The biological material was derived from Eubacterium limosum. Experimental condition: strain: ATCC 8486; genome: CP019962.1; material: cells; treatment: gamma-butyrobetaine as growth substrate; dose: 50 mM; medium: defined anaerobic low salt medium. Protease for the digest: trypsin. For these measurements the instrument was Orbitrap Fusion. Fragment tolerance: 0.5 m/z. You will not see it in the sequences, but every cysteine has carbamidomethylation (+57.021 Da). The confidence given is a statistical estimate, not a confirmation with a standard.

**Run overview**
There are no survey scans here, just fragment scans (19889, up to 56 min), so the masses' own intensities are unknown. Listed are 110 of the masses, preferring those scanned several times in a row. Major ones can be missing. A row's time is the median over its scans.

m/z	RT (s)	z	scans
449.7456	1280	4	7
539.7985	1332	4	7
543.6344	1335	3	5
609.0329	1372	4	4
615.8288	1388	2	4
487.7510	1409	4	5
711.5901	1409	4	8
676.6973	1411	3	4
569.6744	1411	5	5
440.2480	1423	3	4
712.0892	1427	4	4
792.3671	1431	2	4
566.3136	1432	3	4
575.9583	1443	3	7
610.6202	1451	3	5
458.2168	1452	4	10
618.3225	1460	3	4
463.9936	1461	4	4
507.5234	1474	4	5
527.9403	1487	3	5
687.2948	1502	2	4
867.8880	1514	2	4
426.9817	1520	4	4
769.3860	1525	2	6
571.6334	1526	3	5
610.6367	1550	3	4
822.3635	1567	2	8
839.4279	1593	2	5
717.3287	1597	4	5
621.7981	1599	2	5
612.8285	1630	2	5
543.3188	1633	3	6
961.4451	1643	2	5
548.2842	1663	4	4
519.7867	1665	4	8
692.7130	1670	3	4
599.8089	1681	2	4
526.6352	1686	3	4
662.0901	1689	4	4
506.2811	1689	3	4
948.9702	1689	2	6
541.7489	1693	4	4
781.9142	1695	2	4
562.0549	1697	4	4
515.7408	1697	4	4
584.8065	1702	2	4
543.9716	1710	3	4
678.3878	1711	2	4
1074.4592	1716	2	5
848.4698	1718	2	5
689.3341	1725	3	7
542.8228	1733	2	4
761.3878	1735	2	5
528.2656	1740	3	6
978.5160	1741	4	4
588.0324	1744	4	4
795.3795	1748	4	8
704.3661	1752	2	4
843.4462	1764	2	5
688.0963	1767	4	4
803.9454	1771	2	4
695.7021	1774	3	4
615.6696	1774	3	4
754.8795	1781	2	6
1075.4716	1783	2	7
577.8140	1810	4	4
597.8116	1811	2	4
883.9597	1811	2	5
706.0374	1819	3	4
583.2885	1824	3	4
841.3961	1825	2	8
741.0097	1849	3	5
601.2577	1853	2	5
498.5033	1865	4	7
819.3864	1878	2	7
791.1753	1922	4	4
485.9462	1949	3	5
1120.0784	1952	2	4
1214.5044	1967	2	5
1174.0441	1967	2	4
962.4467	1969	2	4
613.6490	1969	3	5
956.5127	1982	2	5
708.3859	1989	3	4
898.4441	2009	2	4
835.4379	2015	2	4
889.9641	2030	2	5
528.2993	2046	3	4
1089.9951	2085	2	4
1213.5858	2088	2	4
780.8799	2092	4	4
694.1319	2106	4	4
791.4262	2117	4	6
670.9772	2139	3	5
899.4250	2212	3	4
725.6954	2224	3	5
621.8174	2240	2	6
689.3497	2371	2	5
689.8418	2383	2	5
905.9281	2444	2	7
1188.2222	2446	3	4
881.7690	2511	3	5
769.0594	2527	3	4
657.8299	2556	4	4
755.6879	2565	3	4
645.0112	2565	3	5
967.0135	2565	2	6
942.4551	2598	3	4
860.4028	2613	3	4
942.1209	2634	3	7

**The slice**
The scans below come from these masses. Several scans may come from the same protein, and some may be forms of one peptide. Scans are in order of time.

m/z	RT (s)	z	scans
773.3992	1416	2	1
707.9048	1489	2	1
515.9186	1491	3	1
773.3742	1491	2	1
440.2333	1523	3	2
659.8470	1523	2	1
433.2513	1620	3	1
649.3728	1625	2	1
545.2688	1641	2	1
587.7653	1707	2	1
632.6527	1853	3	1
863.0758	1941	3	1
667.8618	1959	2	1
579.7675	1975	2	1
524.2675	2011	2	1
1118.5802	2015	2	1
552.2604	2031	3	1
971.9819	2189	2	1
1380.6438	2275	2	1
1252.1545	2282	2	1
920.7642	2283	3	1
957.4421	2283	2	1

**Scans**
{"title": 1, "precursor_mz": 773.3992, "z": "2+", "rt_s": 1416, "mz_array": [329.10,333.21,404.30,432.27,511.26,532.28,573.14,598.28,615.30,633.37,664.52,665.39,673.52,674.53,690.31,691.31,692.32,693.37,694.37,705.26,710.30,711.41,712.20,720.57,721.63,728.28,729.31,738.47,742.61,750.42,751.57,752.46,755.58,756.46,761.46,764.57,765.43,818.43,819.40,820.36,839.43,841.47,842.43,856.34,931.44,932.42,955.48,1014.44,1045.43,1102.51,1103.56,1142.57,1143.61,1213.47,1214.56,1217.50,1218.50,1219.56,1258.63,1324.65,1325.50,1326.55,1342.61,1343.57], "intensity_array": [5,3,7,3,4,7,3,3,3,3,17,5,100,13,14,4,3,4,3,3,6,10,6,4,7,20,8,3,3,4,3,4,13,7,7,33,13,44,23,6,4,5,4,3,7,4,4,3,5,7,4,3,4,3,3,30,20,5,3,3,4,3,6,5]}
Suggested sequence: unassigned

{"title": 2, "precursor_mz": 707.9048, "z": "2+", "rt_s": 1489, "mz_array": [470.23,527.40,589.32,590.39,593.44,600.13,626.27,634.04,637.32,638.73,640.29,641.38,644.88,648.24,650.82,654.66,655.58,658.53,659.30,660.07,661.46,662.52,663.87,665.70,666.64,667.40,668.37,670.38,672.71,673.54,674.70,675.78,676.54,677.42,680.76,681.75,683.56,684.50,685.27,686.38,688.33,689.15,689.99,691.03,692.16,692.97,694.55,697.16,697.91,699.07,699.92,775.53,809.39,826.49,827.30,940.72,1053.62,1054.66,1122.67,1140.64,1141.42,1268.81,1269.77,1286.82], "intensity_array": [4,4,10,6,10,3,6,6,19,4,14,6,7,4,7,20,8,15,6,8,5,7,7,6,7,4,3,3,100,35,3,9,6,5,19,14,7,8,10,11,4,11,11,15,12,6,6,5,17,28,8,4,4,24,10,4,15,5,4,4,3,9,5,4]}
Suggested sequence: RLVTAVADNLSQK (confidence 99%)
Assigned peaks:
470.23,b4
589.32,y5
640.29,b6
641.38,b6+i
686.38,y6-H2O
699.07,precursor-H2O^2
775.53,y7
809.39,b8-NH3
826.49,b8
827.30,b8+i
1053.62,b10
1054.66,b10+i
1122.67,b11-H2O
1140.64,b11
1268.81,b12
1269.77,b12+i

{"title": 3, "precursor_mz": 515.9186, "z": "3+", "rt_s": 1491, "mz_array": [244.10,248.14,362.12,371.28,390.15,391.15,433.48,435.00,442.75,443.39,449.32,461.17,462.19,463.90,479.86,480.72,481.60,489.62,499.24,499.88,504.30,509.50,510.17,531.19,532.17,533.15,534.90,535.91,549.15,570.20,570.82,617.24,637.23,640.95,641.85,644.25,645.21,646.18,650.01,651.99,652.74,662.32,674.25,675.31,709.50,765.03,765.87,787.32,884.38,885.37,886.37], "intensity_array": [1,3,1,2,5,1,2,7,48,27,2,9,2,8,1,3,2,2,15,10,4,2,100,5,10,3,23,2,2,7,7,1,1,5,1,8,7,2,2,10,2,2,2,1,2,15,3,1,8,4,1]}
Suggested sequence: QDYAAIPICHETK (confidence 99%)
Assigned peaks:
248.14,y2
390.15,b3-NH3
391.15,b3-NH3+i
442.75,y7^2
461.17,b4-NH3
462.19,b4-NH3+i
499.24,y8^2
510.17,precursor-H2O^3
531.19,b5-H2O
532.17,b5-NH3
533.15,b5-NH3+i
534.90,y9^2
570.20,y10^2
650.01,b11^2
651.99,y11^2
662.32,b6
674.25,y5
675.31,y5+i
884.38,y7
885.37,y7+i

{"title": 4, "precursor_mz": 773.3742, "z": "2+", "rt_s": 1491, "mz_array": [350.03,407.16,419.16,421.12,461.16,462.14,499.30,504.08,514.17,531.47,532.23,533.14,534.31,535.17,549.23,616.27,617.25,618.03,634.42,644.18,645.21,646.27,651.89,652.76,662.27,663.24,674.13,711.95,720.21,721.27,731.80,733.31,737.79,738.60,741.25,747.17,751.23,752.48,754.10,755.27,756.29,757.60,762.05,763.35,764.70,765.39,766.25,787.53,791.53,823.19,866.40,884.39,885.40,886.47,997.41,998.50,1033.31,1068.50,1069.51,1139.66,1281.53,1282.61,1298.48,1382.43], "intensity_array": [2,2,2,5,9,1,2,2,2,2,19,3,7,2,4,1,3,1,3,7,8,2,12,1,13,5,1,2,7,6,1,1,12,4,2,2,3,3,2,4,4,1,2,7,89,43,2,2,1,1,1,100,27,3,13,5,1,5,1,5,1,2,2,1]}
The same neutral mass as scan 3, in a different charge state and at about the same time. Shared peaks include that scan's b6, y7 and y11^2.
Suggested sequence: QDYAAIPICHETK (confidence 99%)
Assigned peaks:
461.16,b4-NH3
462.14,b4-NH3+i
514.17,y4
532.23,b5-NH3
533.14,b5-NH3+i
549.23,b5
644.18,b6-H2O
645.21,b6-NH3
646.27,b6-NH3+i
651.89,y11^2
662.27,b6
663.24,b6+i
741.25,b7-H2O
764.70,precursor-H2O^2
884.39,y7
885.40,y7+i
997.41,y8
998.50,y8+i
1068.50,y9
1069.51,y9+i
1139.66,y10
1298.48,b11

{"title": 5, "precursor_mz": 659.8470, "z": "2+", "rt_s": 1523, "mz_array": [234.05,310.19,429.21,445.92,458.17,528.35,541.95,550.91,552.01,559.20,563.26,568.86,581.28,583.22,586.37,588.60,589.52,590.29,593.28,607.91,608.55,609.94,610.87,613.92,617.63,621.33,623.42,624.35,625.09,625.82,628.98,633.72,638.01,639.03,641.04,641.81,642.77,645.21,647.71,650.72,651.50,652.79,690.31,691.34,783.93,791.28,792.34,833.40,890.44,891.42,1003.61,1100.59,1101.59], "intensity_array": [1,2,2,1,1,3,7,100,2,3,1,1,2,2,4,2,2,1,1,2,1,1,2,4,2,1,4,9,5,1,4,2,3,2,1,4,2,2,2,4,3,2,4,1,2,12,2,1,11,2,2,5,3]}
Suggested sequence: FAPIVTMTHSSK (confidence 99%)
Assigned peaks:
429.21,b4
458.17,y4
528.35,b5
550.91,y10^2
559.20,y5
586.37,y11^2
690.31,y6
691.34,y6+i
791.28,y7
792.34,y7+i
890.44,y8
891.42,y8+i
1003.61,y9
1100.59,y10
1101.59,y10+i

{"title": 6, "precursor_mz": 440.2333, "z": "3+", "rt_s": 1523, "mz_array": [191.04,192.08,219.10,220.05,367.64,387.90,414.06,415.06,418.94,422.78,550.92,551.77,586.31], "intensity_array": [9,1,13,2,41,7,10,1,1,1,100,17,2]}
Suggested sequence: FAPIVTMTHSSK (confidence 60%); anything else (confidence 40%)
Assigned peaks:
191.04,a2
219.10,b2
367.64,y10^3
550.92,y10^2

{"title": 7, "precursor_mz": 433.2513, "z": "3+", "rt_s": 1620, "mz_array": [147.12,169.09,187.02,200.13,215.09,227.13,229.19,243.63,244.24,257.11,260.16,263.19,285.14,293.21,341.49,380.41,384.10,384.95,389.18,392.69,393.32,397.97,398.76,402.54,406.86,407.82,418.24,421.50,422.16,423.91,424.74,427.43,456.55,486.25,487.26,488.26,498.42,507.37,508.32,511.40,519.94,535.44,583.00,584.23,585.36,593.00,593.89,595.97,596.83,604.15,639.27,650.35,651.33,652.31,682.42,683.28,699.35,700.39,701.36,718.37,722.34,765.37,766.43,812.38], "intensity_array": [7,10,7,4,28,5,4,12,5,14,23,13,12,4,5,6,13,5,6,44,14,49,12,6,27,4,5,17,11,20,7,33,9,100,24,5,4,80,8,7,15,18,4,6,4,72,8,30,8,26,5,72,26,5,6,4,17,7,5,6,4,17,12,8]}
Suggested sequence: IDKLDNLPEIK (confidence 99%)
Assigned peaks:
147.12,y1
229.19,b2
243.63,y4^2
260.16,y2
293.21,b5^2
389.18,y3
397.97,b7-H2O^2
406.86,b7^2
427.43,precursor-H2O^3
486.25,y4
487.26,y4+i
519.94,b9^2
535.44,y9^2
593.00,y10^2
699.35,b6
700.39,b6+i
812.38,b7

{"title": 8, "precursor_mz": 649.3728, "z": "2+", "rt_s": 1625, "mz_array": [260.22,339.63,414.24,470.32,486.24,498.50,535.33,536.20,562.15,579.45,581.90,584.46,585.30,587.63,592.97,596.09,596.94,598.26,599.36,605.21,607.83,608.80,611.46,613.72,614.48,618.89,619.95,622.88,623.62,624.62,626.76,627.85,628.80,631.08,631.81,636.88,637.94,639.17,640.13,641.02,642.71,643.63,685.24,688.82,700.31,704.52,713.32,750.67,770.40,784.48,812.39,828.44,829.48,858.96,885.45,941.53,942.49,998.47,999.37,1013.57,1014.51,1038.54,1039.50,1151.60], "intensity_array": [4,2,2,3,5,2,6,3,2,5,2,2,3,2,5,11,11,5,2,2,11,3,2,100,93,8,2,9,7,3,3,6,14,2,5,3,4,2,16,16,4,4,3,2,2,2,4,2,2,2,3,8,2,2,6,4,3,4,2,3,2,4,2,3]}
Same neutral mass as scan 7, at another charge and at about the same time. Recurring here: that scan's b7, y2, y4 and y9^2.
Suggested sequence: IDKLDNLPEIK (confidence 99%)
Assigned peaks:
260.22,y2
470.32,b4
486.24,y4
535.33,y9^2
585.30,b5
640.13,precursor-H2O^2
713.32,y6
784.48,a7
812.39,b7
828.44,y7
829.48,y7+i
941.53,y8
942.49,y8+i
1038.54,b9
1039.50,b9+i
1151.60,b10

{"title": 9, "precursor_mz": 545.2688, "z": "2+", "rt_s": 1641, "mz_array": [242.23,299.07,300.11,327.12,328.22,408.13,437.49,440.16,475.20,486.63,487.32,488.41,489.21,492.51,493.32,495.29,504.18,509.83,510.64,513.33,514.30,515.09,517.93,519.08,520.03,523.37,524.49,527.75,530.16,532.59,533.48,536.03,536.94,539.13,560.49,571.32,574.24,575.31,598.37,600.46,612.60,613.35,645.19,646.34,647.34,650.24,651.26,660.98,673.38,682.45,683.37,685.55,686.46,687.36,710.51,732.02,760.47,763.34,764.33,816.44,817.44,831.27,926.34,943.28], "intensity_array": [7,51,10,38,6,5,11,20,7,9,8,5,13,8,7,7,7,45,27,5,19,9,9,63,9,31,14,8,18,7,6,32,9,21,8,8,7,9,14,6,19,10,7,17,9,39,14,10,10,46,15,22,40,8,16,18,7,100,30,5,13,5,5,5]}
Suggested sequence: YYLMN[+0.9840]SAVK (confidence 95%)
Assigned peaks:
299.07,a2
327.12,b2
440.16,b3
519.08,y5
520.03,y5+i
536.03,precursor-H2O^2
571.32,b4
650.24,y6
651.26,y6+i
763.34,y7
764.33,y7+i
943.28,b8

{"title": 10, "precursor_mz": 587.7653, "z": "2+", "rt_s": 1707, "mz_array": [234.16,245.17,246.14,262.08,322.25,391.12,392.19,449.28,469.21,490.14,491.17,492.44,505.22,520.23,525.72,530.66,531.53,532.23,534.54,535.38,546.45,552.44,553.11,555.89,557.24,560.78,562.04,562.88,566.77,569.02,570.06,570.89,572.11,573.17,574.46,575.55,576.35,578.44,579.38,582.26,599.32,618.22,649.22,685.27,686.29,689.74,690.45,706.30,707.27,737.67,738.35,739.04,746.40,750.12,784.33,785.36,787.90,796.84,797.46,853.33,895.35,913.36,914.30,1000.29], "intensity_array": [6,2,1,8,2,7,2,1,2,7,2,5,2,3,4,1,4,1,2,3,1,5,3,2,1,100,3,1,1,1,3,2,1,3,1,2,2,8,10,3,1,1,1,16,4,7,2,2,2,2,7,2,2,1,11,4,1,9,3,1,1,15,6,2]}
Suggested sequence: NFEVTDM[+15.9949]FR (confidence 99%)
Assigned peaks:
234.16,a2
262.08,b2
322.25,y2
391.12,b3
392.19,b3+i
490.14,b4
491.17,b4+i
573.17,b5-H2O
578.44,precursor-H2O^2
685.27,y5
686.29,y5+i
784.33,y6
785.36,y6+i
913.36,y7
914.30,y7+i

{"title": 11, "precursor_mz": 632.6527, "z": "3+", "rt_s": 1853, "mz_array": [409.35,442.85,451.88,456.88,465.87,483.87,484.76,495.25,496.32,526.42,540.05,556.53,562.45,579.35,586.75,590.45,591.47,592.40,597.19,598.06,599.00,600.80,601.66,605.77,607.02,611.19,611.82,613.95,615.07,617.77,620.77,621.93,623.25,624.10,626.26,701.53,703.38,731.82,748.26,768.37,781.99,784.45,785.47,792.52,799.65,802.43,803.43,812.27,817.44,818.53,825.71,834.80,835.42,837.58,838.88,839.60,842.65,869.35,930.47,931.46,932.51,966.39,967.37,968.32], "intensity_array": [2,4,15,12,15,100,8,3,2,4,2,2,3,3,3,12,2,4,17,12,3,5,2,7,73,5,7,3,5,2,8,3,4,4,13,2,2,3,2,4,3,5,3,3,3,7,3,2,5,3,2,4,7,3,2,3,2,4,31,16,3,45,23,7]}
Suggested sequence: VKPVYETLPGWMCSTK (confidence 99%)
Assigned peaks:
456.88,b8-H2O^2
465.87,b8^2
483.87,y8^2
495.25,y4
626.26,y5
812.27,y6
817.44,b7
818.53,b7+i
869.35,y7
930.47,b8
931.46,b8+i
966.39,y8
967.37,y8+i

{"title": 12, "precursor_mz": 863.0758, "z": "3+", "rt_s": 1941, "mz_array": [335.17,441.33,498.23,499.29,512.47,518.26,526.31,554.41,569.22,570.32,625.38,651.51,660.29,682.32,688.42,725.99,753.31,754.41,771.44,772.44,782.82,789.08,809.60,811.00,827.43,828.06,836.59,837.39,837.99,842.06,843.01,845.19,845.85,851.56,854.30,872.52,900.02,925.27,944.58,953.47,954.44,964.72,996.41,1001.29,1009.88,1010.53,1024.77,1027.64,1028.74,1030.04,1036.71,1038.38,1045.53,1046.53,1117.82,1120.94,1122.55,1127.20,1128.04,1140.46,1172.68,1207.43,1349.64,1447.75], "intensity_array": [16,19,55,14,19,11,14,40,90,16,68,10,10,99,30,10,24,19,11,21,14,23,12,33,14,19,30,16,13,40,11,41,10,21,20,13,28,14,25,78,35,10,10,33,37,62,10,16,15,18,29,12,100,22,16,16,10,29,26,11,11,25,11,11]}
Suggested sequence: TNSPFLESTGSQVVDGSQALAYCR (confidence 90%)
Assigned peaks:
335.17,y2
441.33,y7^2
498.23,y3
499.29,y3+i
569.22,y4
570.32,y4+i
625.38,b12^2
660.29,b6
682.32,y5
753.31,y6
771.44,b7-H2O
900.02,y17^2
944.58,b19-H2O^2
953.47,b19^2
964.72,y18^2
1009.88,b20^2
1036.71,b21-H2O^2
1045.53,b21^2
1127.20,b22^2
1140.46,y10
1447.75,b14

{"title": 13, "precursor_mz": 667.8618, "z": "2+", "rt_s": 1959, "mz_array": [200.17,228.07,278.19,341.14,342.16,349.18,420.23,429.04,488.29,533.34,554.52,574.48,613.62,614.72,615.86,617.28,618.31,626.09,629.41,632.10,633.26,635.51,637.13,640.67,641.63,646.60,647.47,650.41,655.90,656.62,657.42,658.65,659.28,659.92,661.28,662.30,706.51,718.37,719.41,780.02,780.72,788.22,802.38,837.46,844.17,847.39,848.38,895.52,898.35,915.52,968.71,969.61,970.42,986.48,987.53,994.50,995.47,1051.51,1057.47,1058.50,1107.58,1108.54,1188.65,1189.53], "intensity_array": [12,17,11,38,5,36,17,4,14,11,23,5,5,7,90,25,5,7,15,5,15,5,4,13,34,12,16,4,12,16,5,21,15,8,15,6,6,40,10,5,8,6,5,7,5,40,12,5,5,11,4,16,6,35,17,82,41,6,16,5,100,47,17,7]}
Suggested sequence: NILFEGQLAAMK (confidence 99%)
Assigned peaks:
200.17,a2
228.07,b2
278.19,y2
341.14,b3
349.18,y3
420.23,y4
488.29,b4
533.34,y5
554.52,y10^2
617.28,b5
618.31,b5+i
658.65,precursor-H2O^2
661.28,y6
662.30,y6+i
718.37,y7
719.41,y7+i
802.38,b7
847.39,y8
848.38,y8+i
898.35,b8-NH3
915.52,b8
986.48,b9
987.53,b9+i
994.50,y9
995.47,y9+i
1057.47,b10
1058.50,b10+i
1107.58,y10
1108.54,y10+i
1188.65,b11
1189.53,b11+i

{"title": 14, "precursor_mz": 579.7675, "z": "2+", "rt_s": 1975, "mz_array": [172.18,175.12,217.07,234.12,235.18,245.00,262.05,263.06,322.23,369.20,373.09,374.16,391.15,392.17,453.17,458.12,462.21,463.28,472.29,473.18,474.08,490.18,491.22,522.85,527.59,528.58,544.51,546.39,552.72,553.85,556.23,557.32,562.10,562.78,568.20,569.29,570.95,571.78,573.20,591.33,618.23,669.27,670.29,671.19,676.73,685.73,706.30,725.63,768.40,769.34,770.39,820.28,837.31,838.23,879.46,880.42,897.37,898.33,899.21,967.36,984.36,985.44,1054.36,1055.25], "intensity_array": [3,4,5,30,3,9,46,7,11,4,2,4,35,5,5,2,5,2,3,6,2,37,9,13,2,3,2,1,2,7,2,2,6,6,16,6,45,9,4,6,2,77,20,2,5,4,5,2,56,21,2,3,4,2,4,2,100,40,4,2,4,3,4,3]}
Relative to scan 10, the neutral mass is about 16.00 Da lighter. Shared peaks include that scan's b2, b3, b4 and y2. Shifted by that mass: that scan's y5 to 669.27, y6 to 768.40, y7 to 897.37.
Suggested sequence: NFEVTDMFR (confidence 99%)
Assigned peaks:
175.12,y1
234.12,a2
245.00,b2-NH3
262.05,b2
322.23,y2
373.09,b3-H2O
374.16,b3-NH3
391.15,b3
392.17,b3+i
453.17,y3
462.21,a4
472.29,b4-H2O
473.18,b4-NH3
474.08,b4-NH3+i
490.18,b4
491.22,b4+i
522.85,y8^2
568.20,y4
569.29,y4+i
570.95,precursor-H2O^2
573.20,b5-H2O
591.33,b5
669.27,y5
670.29,y5+i
706.30,b6
768.40,y6
769.34,y6+i
820.28,b7-NH3
837.31,b7
838.23,b7+i
879.46,y7-H2O
897.37,y7
898.33,y7+i
967.36,b8-NH3
984.36,b8
985.44,b8+i

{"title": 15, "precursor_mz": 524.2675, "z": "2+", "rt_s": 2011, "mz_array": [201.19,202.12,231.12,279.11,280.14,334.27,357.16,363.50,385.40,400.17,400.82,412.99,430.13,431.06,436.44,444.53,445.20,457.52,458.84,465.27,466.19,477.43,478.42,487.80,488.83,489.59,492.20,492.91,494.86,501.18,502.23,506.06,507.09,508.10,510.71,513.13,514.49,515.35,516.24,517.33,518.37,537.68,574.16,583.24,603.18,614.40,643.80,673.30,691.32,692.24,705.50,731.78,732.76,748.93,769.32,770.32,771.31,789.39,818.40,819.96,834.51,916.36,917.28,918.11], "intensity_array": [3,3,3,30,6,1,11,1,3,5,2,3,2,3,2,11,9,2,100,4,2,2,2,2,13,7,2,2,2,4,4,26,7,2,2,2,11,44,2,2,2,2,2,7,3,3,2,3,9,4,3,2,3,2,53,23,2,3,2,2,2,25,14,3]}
Suggested sequence: RAEPEWFL (confidence 95%)
Assigned peaks:
279.11,y2
357.16,b3
458.84,b7^2
465.27,y3
515.35,precursor-H2O^2
583.24,b5
673.30,y5-H2O
691.32,y5
692.24,y5+i
769.32,b6
770.32,b6+i
916.36,b7
917.28,b7+i

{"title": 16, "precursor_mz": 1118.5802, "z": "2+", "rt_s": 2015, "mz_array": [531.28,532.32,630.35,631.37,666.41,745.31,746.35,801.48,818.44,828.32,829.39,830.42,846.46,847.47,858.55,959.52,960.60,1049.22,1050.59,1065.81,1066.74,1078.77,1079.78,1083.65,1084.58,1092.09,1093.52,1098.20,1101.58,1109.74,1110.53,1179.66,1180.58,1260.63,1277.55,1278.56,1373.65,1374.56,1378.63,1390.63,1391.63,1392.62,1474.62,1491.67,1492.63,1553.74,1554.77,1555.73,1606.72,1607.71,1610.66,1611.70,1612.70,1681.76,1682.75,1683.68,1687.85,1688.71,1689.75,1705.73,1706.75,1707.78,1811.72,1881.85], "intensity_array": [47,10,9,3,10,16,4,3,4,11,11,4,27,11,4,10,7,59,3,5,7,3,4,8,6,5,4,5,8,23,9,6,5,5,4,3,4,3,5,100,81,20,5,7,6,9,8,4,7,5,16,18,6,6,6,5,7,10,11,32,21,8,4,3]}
Suggested sequence: QLLAEAGYPNGYTIDVPLSSK (confidence 99%)
Assigned peaks:
531.28,y5
532.32,y5+i
630.35,y6
631.37,y6+i
666.41,b7-NH3
745.31,y7
746.35,y7+i
818.44,a8
828.32,b8-H2O
829.39,b8-NH3
830.42,b8-NH3+i
846.46,b8
847.47,b8+i
858.55,y8
959.52,y9
960.60,y9+i
1109.74,precursor-H2O^2
1179.66,y11
1180.58,y11+i
1260.63,b12-NH3
1277.55,b12
1278.56,b12+i
1373.65,y13-NH3
1374.56,y13-NH3+i
1378.63,b13
1390.63,y13
1391.63,y13+i
1474.62,b14-NH3
1491.67,b14
1492.63,b14+i
1553.74,y14
1554.77,y14+i
1606.72,b15
1607.71,b15+i
1610.66,y15
1611.70,y15+i
1681.76,y16
1682.75,y16+i
1687.85,b16-H2O
1688.71,b16-NH3
1689.75,b16-NH3+i
1705.73,b16
1706.75,b16+i
1881.85,y18

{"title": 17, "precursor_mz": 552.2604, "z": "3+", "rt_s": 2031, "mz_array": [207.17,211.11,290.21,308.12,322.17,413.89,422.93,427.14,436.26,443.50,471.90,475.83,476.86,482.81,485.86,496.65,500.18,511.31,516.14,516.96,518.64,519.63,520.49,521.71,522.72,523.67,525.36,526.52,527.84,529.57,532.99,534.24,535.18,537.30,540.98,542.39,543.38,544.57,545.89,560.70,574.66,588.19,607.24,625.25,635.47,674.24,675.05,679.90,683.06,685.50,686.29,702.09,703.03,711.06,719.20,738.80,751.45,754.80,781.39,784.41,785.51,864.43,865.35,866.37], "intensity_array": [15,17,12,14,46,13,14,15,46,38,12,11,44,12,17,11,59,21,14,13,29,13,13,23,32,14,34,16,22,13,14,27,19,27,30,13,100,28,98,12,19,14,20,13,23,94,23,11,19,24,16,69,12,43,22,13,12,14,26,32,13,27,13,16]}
Suggested sequence: AYGAEDYTVDFLYK (confidence 90%)
Assigned peaks:
207.17,a2
436.26,b8^2
443.50,y7^2
476.86,b9-H2O^2
485.86,b9^2
543.38,b10^2
607.24,b6
685.50,y5
711.06,y12^2
754.80,b13^2
784.41,y6
785.51,y6+i

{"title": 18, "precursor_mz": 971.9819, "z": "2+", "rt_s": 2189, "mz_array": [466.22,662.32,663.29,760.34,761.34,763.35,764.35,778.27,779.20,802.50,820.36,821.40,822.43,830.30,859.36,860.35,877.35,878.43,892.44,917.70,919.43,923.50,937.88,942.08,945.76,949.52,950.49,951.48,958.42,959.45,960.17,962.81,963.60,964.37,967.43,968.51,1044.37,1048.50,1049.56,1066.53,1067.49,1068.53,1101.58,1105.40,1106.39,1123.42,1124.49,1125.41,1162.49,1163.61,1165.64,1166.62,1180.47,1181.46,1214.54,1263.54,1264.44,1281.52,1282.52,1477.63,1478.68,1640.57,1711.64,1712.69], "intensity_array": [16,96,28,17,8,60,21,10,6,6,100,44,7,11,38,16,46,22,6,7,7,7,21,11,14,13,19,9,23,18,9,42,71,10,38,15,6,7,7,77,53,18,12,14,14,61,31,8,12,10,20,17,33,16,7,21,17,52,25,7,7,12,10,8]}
Suggested sequence: SFEADDLVVFGTPVYAGR (confidence 99%)
Assigned peaks:
466.22,y4
662.32,y6
663.29,y6+i
760.34,b7-H2O
761.34,b7-H2O+i
763.35,y7
764.35,y7+i
778.27,b7
802.50,y8-H2O
820.36,y8
821.40,y8+i
859.36,b8-H2O
860.35,b8-H2O+i
877.35,b8
878.43,b8+i
919.43,y17-H2O^2
949.52,y9-H2O
950.49,y9-NH3
951.48,y9-NH3+i
958.42,b9-H2O
962.81,precursor-H2O^2
967.43,y9
968.51,y9+i
1048.50,y10-H2O
1049.56,y10-NH3
1066.53,y10
1067.49,y10+i
1105.40,b10-H2O
1123.42,b10
1124.49,b10+i
1162.49,b11-H2O
1163.61,b11-H2O+i
1165.64,y11
1166.62,y11+i
1180.47,b11
1181.46,b11+i
1263.54,b12-H2O
1264.44,b12-H2O+i
1281.52,b12
1282.52,b12+i
1477.63,b14
1478.68,b14+i
1711.64,b16
1712.69,b16+i

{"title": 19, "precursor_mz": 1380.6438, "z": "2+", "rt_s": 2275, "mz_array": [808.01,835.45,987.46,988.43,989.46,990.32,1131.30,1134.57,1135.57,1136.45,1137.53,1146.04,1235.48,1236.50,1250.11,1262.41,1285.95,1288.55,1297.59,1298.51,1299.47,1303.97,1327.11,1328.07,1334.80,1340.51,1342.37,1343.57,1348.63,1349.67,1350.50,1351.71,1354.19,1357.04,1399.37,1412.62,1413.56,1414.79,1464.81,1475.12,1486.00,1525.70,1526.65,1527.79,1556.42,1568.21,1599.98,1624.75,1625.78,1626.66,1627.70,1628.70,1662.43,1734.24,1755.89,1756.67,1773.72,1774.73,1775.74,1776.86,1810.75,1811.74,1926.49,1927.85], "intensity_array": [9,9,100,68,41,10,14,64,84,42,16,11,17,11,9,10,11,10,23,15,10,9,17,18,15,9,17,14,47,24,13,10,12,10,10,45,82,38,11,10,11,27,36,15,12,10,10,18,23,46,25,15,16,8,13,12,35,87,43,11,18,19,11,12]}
Suggested sequence: VCVAYELDGEVIDYFPNTEELER (confidence 90%)
Assigned peaks:
835.45,b7
987.46,y8
988.43,y8+i
1134.57,y9
1235.48,b11
1236.50,b11+i
1297.59,y10
1298.51,y10+i
1348.63,b12
1349.67,b12+i
1412.62,y11
1525.70,y12
1624.75,y13
1626.66,b14
1627.70,b14+i
1773.72,b15
1810.75,y15
1811.74,y15+i

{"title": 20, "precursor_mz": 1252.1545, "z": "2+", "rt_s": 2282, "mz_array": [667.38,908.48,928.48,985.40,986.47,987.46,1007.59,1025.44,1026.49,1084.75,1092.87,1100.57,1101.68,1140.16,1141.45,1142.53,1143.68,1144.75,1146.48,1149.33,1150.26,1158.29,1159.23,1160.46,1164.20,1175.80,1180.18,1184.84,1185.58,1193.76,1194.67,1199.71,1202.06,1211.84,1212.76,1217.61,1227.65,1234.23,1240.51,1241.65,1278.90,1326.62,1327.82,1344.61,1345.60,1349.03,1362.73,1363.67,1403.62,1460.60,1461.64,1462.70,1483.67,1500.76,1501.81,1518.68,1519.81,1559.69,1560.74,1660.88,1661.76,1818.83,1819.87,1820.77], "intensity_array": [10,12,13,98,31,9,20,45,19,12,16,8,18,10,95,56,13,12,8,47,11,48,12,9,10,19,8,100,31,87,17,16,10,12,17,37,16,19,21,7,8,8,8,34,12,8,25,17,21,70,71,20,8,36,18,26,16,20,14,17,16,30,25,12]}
Suggested sequence: TIEELVGTTVGYVGVGPDREELAV (confidence 99%)
Assigned peaks:
667.38,b6-H2O
928.48,y8
985.40,y9
986.47,y9+i
1025.44,b10-H2O
1026.49,b10-H2O+i
1100.57,b11
1101.68,b21^2
1141.45,y11
1142.53,y11+i
1193.76,b23^2
1240.51,y12
1241.65,y12+i
1344.61,b13-H2O
1345.60,b13-H2O+i
1362.73,b13
1363.67,b13+i
1403.62,y13
1460.60,y14
1461.64,y14+i
1500.76,b15-H2O
1501.81,b15-H2O+i
1518.68,b15
1519.81,b15+i
1559.69,y15
1560.74,y15+i
1660.88,y16
1661.76,y16+i
1818.83,y18
1819.87,y18+i

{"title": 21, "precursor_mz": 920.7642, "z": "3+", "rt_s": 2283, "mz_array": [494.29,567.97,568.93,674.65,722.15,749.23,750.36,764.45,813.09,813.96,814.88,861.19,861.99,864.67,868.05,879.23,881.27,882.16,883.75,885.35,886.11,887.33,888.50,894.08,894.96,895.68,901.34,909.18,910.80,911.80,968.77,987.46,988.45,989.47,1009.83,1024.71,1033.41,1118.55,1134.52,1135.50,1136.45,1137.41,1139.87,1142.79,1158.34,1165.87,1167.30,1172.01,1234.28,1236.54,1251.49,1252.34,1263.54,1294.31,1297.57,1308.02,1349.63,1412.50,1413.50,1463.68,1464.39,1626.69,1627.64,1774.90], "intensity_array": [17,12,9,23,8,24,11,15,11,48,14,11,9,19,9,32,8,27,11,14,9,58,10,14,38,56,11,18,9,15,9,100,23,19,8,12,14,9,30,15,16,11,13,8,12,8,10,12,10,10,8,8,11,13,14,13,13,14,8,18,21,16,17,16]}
The same neutral mass as scan 19, in a different charge state and at about the same time. Recurring here: that scan's b14, y8, y9, y10 and y11.
Suggested sequence: VCVAYELDGEVIDYFPNTEELER (confidence 90%)
Assigned peaks:
494.29,y8^2
567.97,y9^2
722.15,b6
813.09,y13^2
813.96,b14^2
887.33,b15^2
987.46,y8
988.45,y8+i
1118.55,b10-H2O
1134.52,y9
1135.50,y9+i
1136.45,b10
1137.41,b10+i
1165.87,y19^2
1251.49,y21^2
1297.57,y10
1412.50,y11
1413.50,y11+i
1463.68,b13
1626.69,b14
1627.64,b14+i

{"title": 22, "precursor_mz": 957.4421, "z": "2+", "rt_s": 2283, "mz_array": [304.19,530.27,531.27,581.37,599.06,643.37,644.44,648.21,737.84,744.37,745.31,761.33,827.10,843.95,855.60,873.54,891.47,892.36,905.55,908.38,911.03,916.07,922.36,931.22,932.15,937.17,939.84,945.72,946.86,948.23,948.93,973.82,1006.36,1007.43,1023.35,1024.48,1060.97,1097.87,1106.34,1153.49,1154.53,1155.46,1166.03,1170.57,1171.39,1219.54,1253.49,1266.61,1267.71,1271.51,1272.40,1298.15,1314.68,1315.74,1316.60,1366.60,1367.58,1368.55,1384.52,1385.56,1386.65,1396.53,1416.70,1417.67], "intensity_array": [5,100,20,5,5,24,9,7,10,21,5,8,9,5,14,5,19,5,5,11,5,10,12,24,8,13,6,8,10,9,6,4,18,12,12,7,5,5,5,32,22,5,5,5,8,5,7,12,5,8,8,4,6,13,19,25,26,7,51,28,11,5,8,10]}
Suggested sequence: FGGPCEIFDFTLPEER (confidence 99%)
Assigned peaks:
304.19,y2
530.27,y4
531.27,y4+i
643.37,y5
644.44,y5+i
648.21,b6
744.37,y6
745.31,y6+i
761.33,b7
827.10,y13^2
855.60,y14^2
873.54,y7-H2O
891.47,y7
892.36,y7+i
908.38,b8
948.23,precursor-H2O^2
1006.36,y8 or b9-NH3
1023.35,b9
1024.48,b9+i
1153.49,y9
1154.53,y9+i
1170.57,b10
1253.49,b11-H2O
1266.61,y10
1267.71,y10+i
1271.51,b11
1366.60,b12-H2O
1384.52,b12
1385.56,b12+i

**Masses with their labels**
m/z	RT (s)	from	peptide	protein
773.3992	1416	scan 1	unknown	-
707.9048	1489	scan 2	RLVTAVADNLSQK	Ferredoxin (A0AAC9W4P8)
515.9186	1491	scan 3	QDYAAIPICHETK	ABC transporter substrate-binding protein (A0AAC9QVZ9)
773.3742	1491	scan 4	QDYAAIPICHETK	ABC transporter substrate-binding protein (A0AAC9QVZ9)
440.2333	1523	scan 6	FAPIVTMTHSSK (uncertain)	ABC transporter substrate-binding protein (A0AAC9QVZ9), if the peptide is right
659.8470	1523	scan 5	FAPIVTMTHSSK	ABC transporter substrate-binding protein (A0AAC9QVZ9)
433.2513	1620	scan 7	IDKLDNLPEIK	purA
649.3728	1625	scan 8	IDKLDNLPEIK	purA
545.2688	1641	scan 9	YYLMN[+0.9840]SAVK	ABC transporter substrate-binding protein (A0AAC9QVZ9)
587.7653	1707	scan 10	NFEVTDM[+15.9949]FR	ABC transporter substrate-binding protein (A0AAC9QVZ9)
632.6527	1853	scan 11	VKPVYETLPGWMCSTK	purA
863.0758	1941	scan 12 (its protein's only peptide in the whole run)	TNSPFLESTGSQVVDGSQALAYCR	Transcriptional regulator (A0AAC9QT81) (rests on one peptide)
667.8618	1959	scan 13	NILFEGQLAAMK	purA
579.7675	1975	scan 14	NFEVTDMFR	ABC transporter substrate-binding protein (A0AAC9QVZ9)
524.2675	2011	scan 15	RAEPEWFL	Ferredoxin (A0AAC9W4P8)
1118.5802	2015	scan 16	QLLAEAGYPNGYTIDVPLSSK	ABC transporter substrate-binding protein (A0AAC9QVZ9)
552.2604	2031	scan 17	AYGAEDYTVDFLYK	purA
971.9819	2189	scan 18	SFEADDLVVFGTPVYAGR	Ferredoxin (A0AAC9W4P8)
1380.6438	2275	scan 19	VCVAYELDGEVIDYFPNTEELER	purA
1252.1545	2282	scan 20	TIEELVGTTVGYVGVGPDREELAV	purA
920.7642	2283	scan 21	VCVAYELDGEVIDYFPNTEELER	purA
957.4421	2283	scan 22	FGGPCEIFDFTLPEER	Ferredoxin (A0AAC9W4P8)

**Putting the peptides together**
- Scans 2, 15, 18 and 22: 4 peptides of Ferredoxin (B2M23_18370, A0AAC9W4P8). These scans cover residues 19-47, 52-69 and 268-275 of its 275 residues.
- Scans 3, 4, 5, 9, 10, 14 and 16: 5 peptides of ABC transporter substrate-binding protein (B2M23_13675, A0AAC9QVZ9). These scans cover residues 357-377, 440-451 and 487-517 of its 526 residues. Scan 6 may belong here too.
- Scans 7, 8, 11, 13, 17, 19, 20 and 21: 6 peptides of Adenylosuccinate synthetase (purA, A0AAC9QTB4). These scans cover residues 170-183, 212-223, 331-380 and 398-421 of its 421 residues.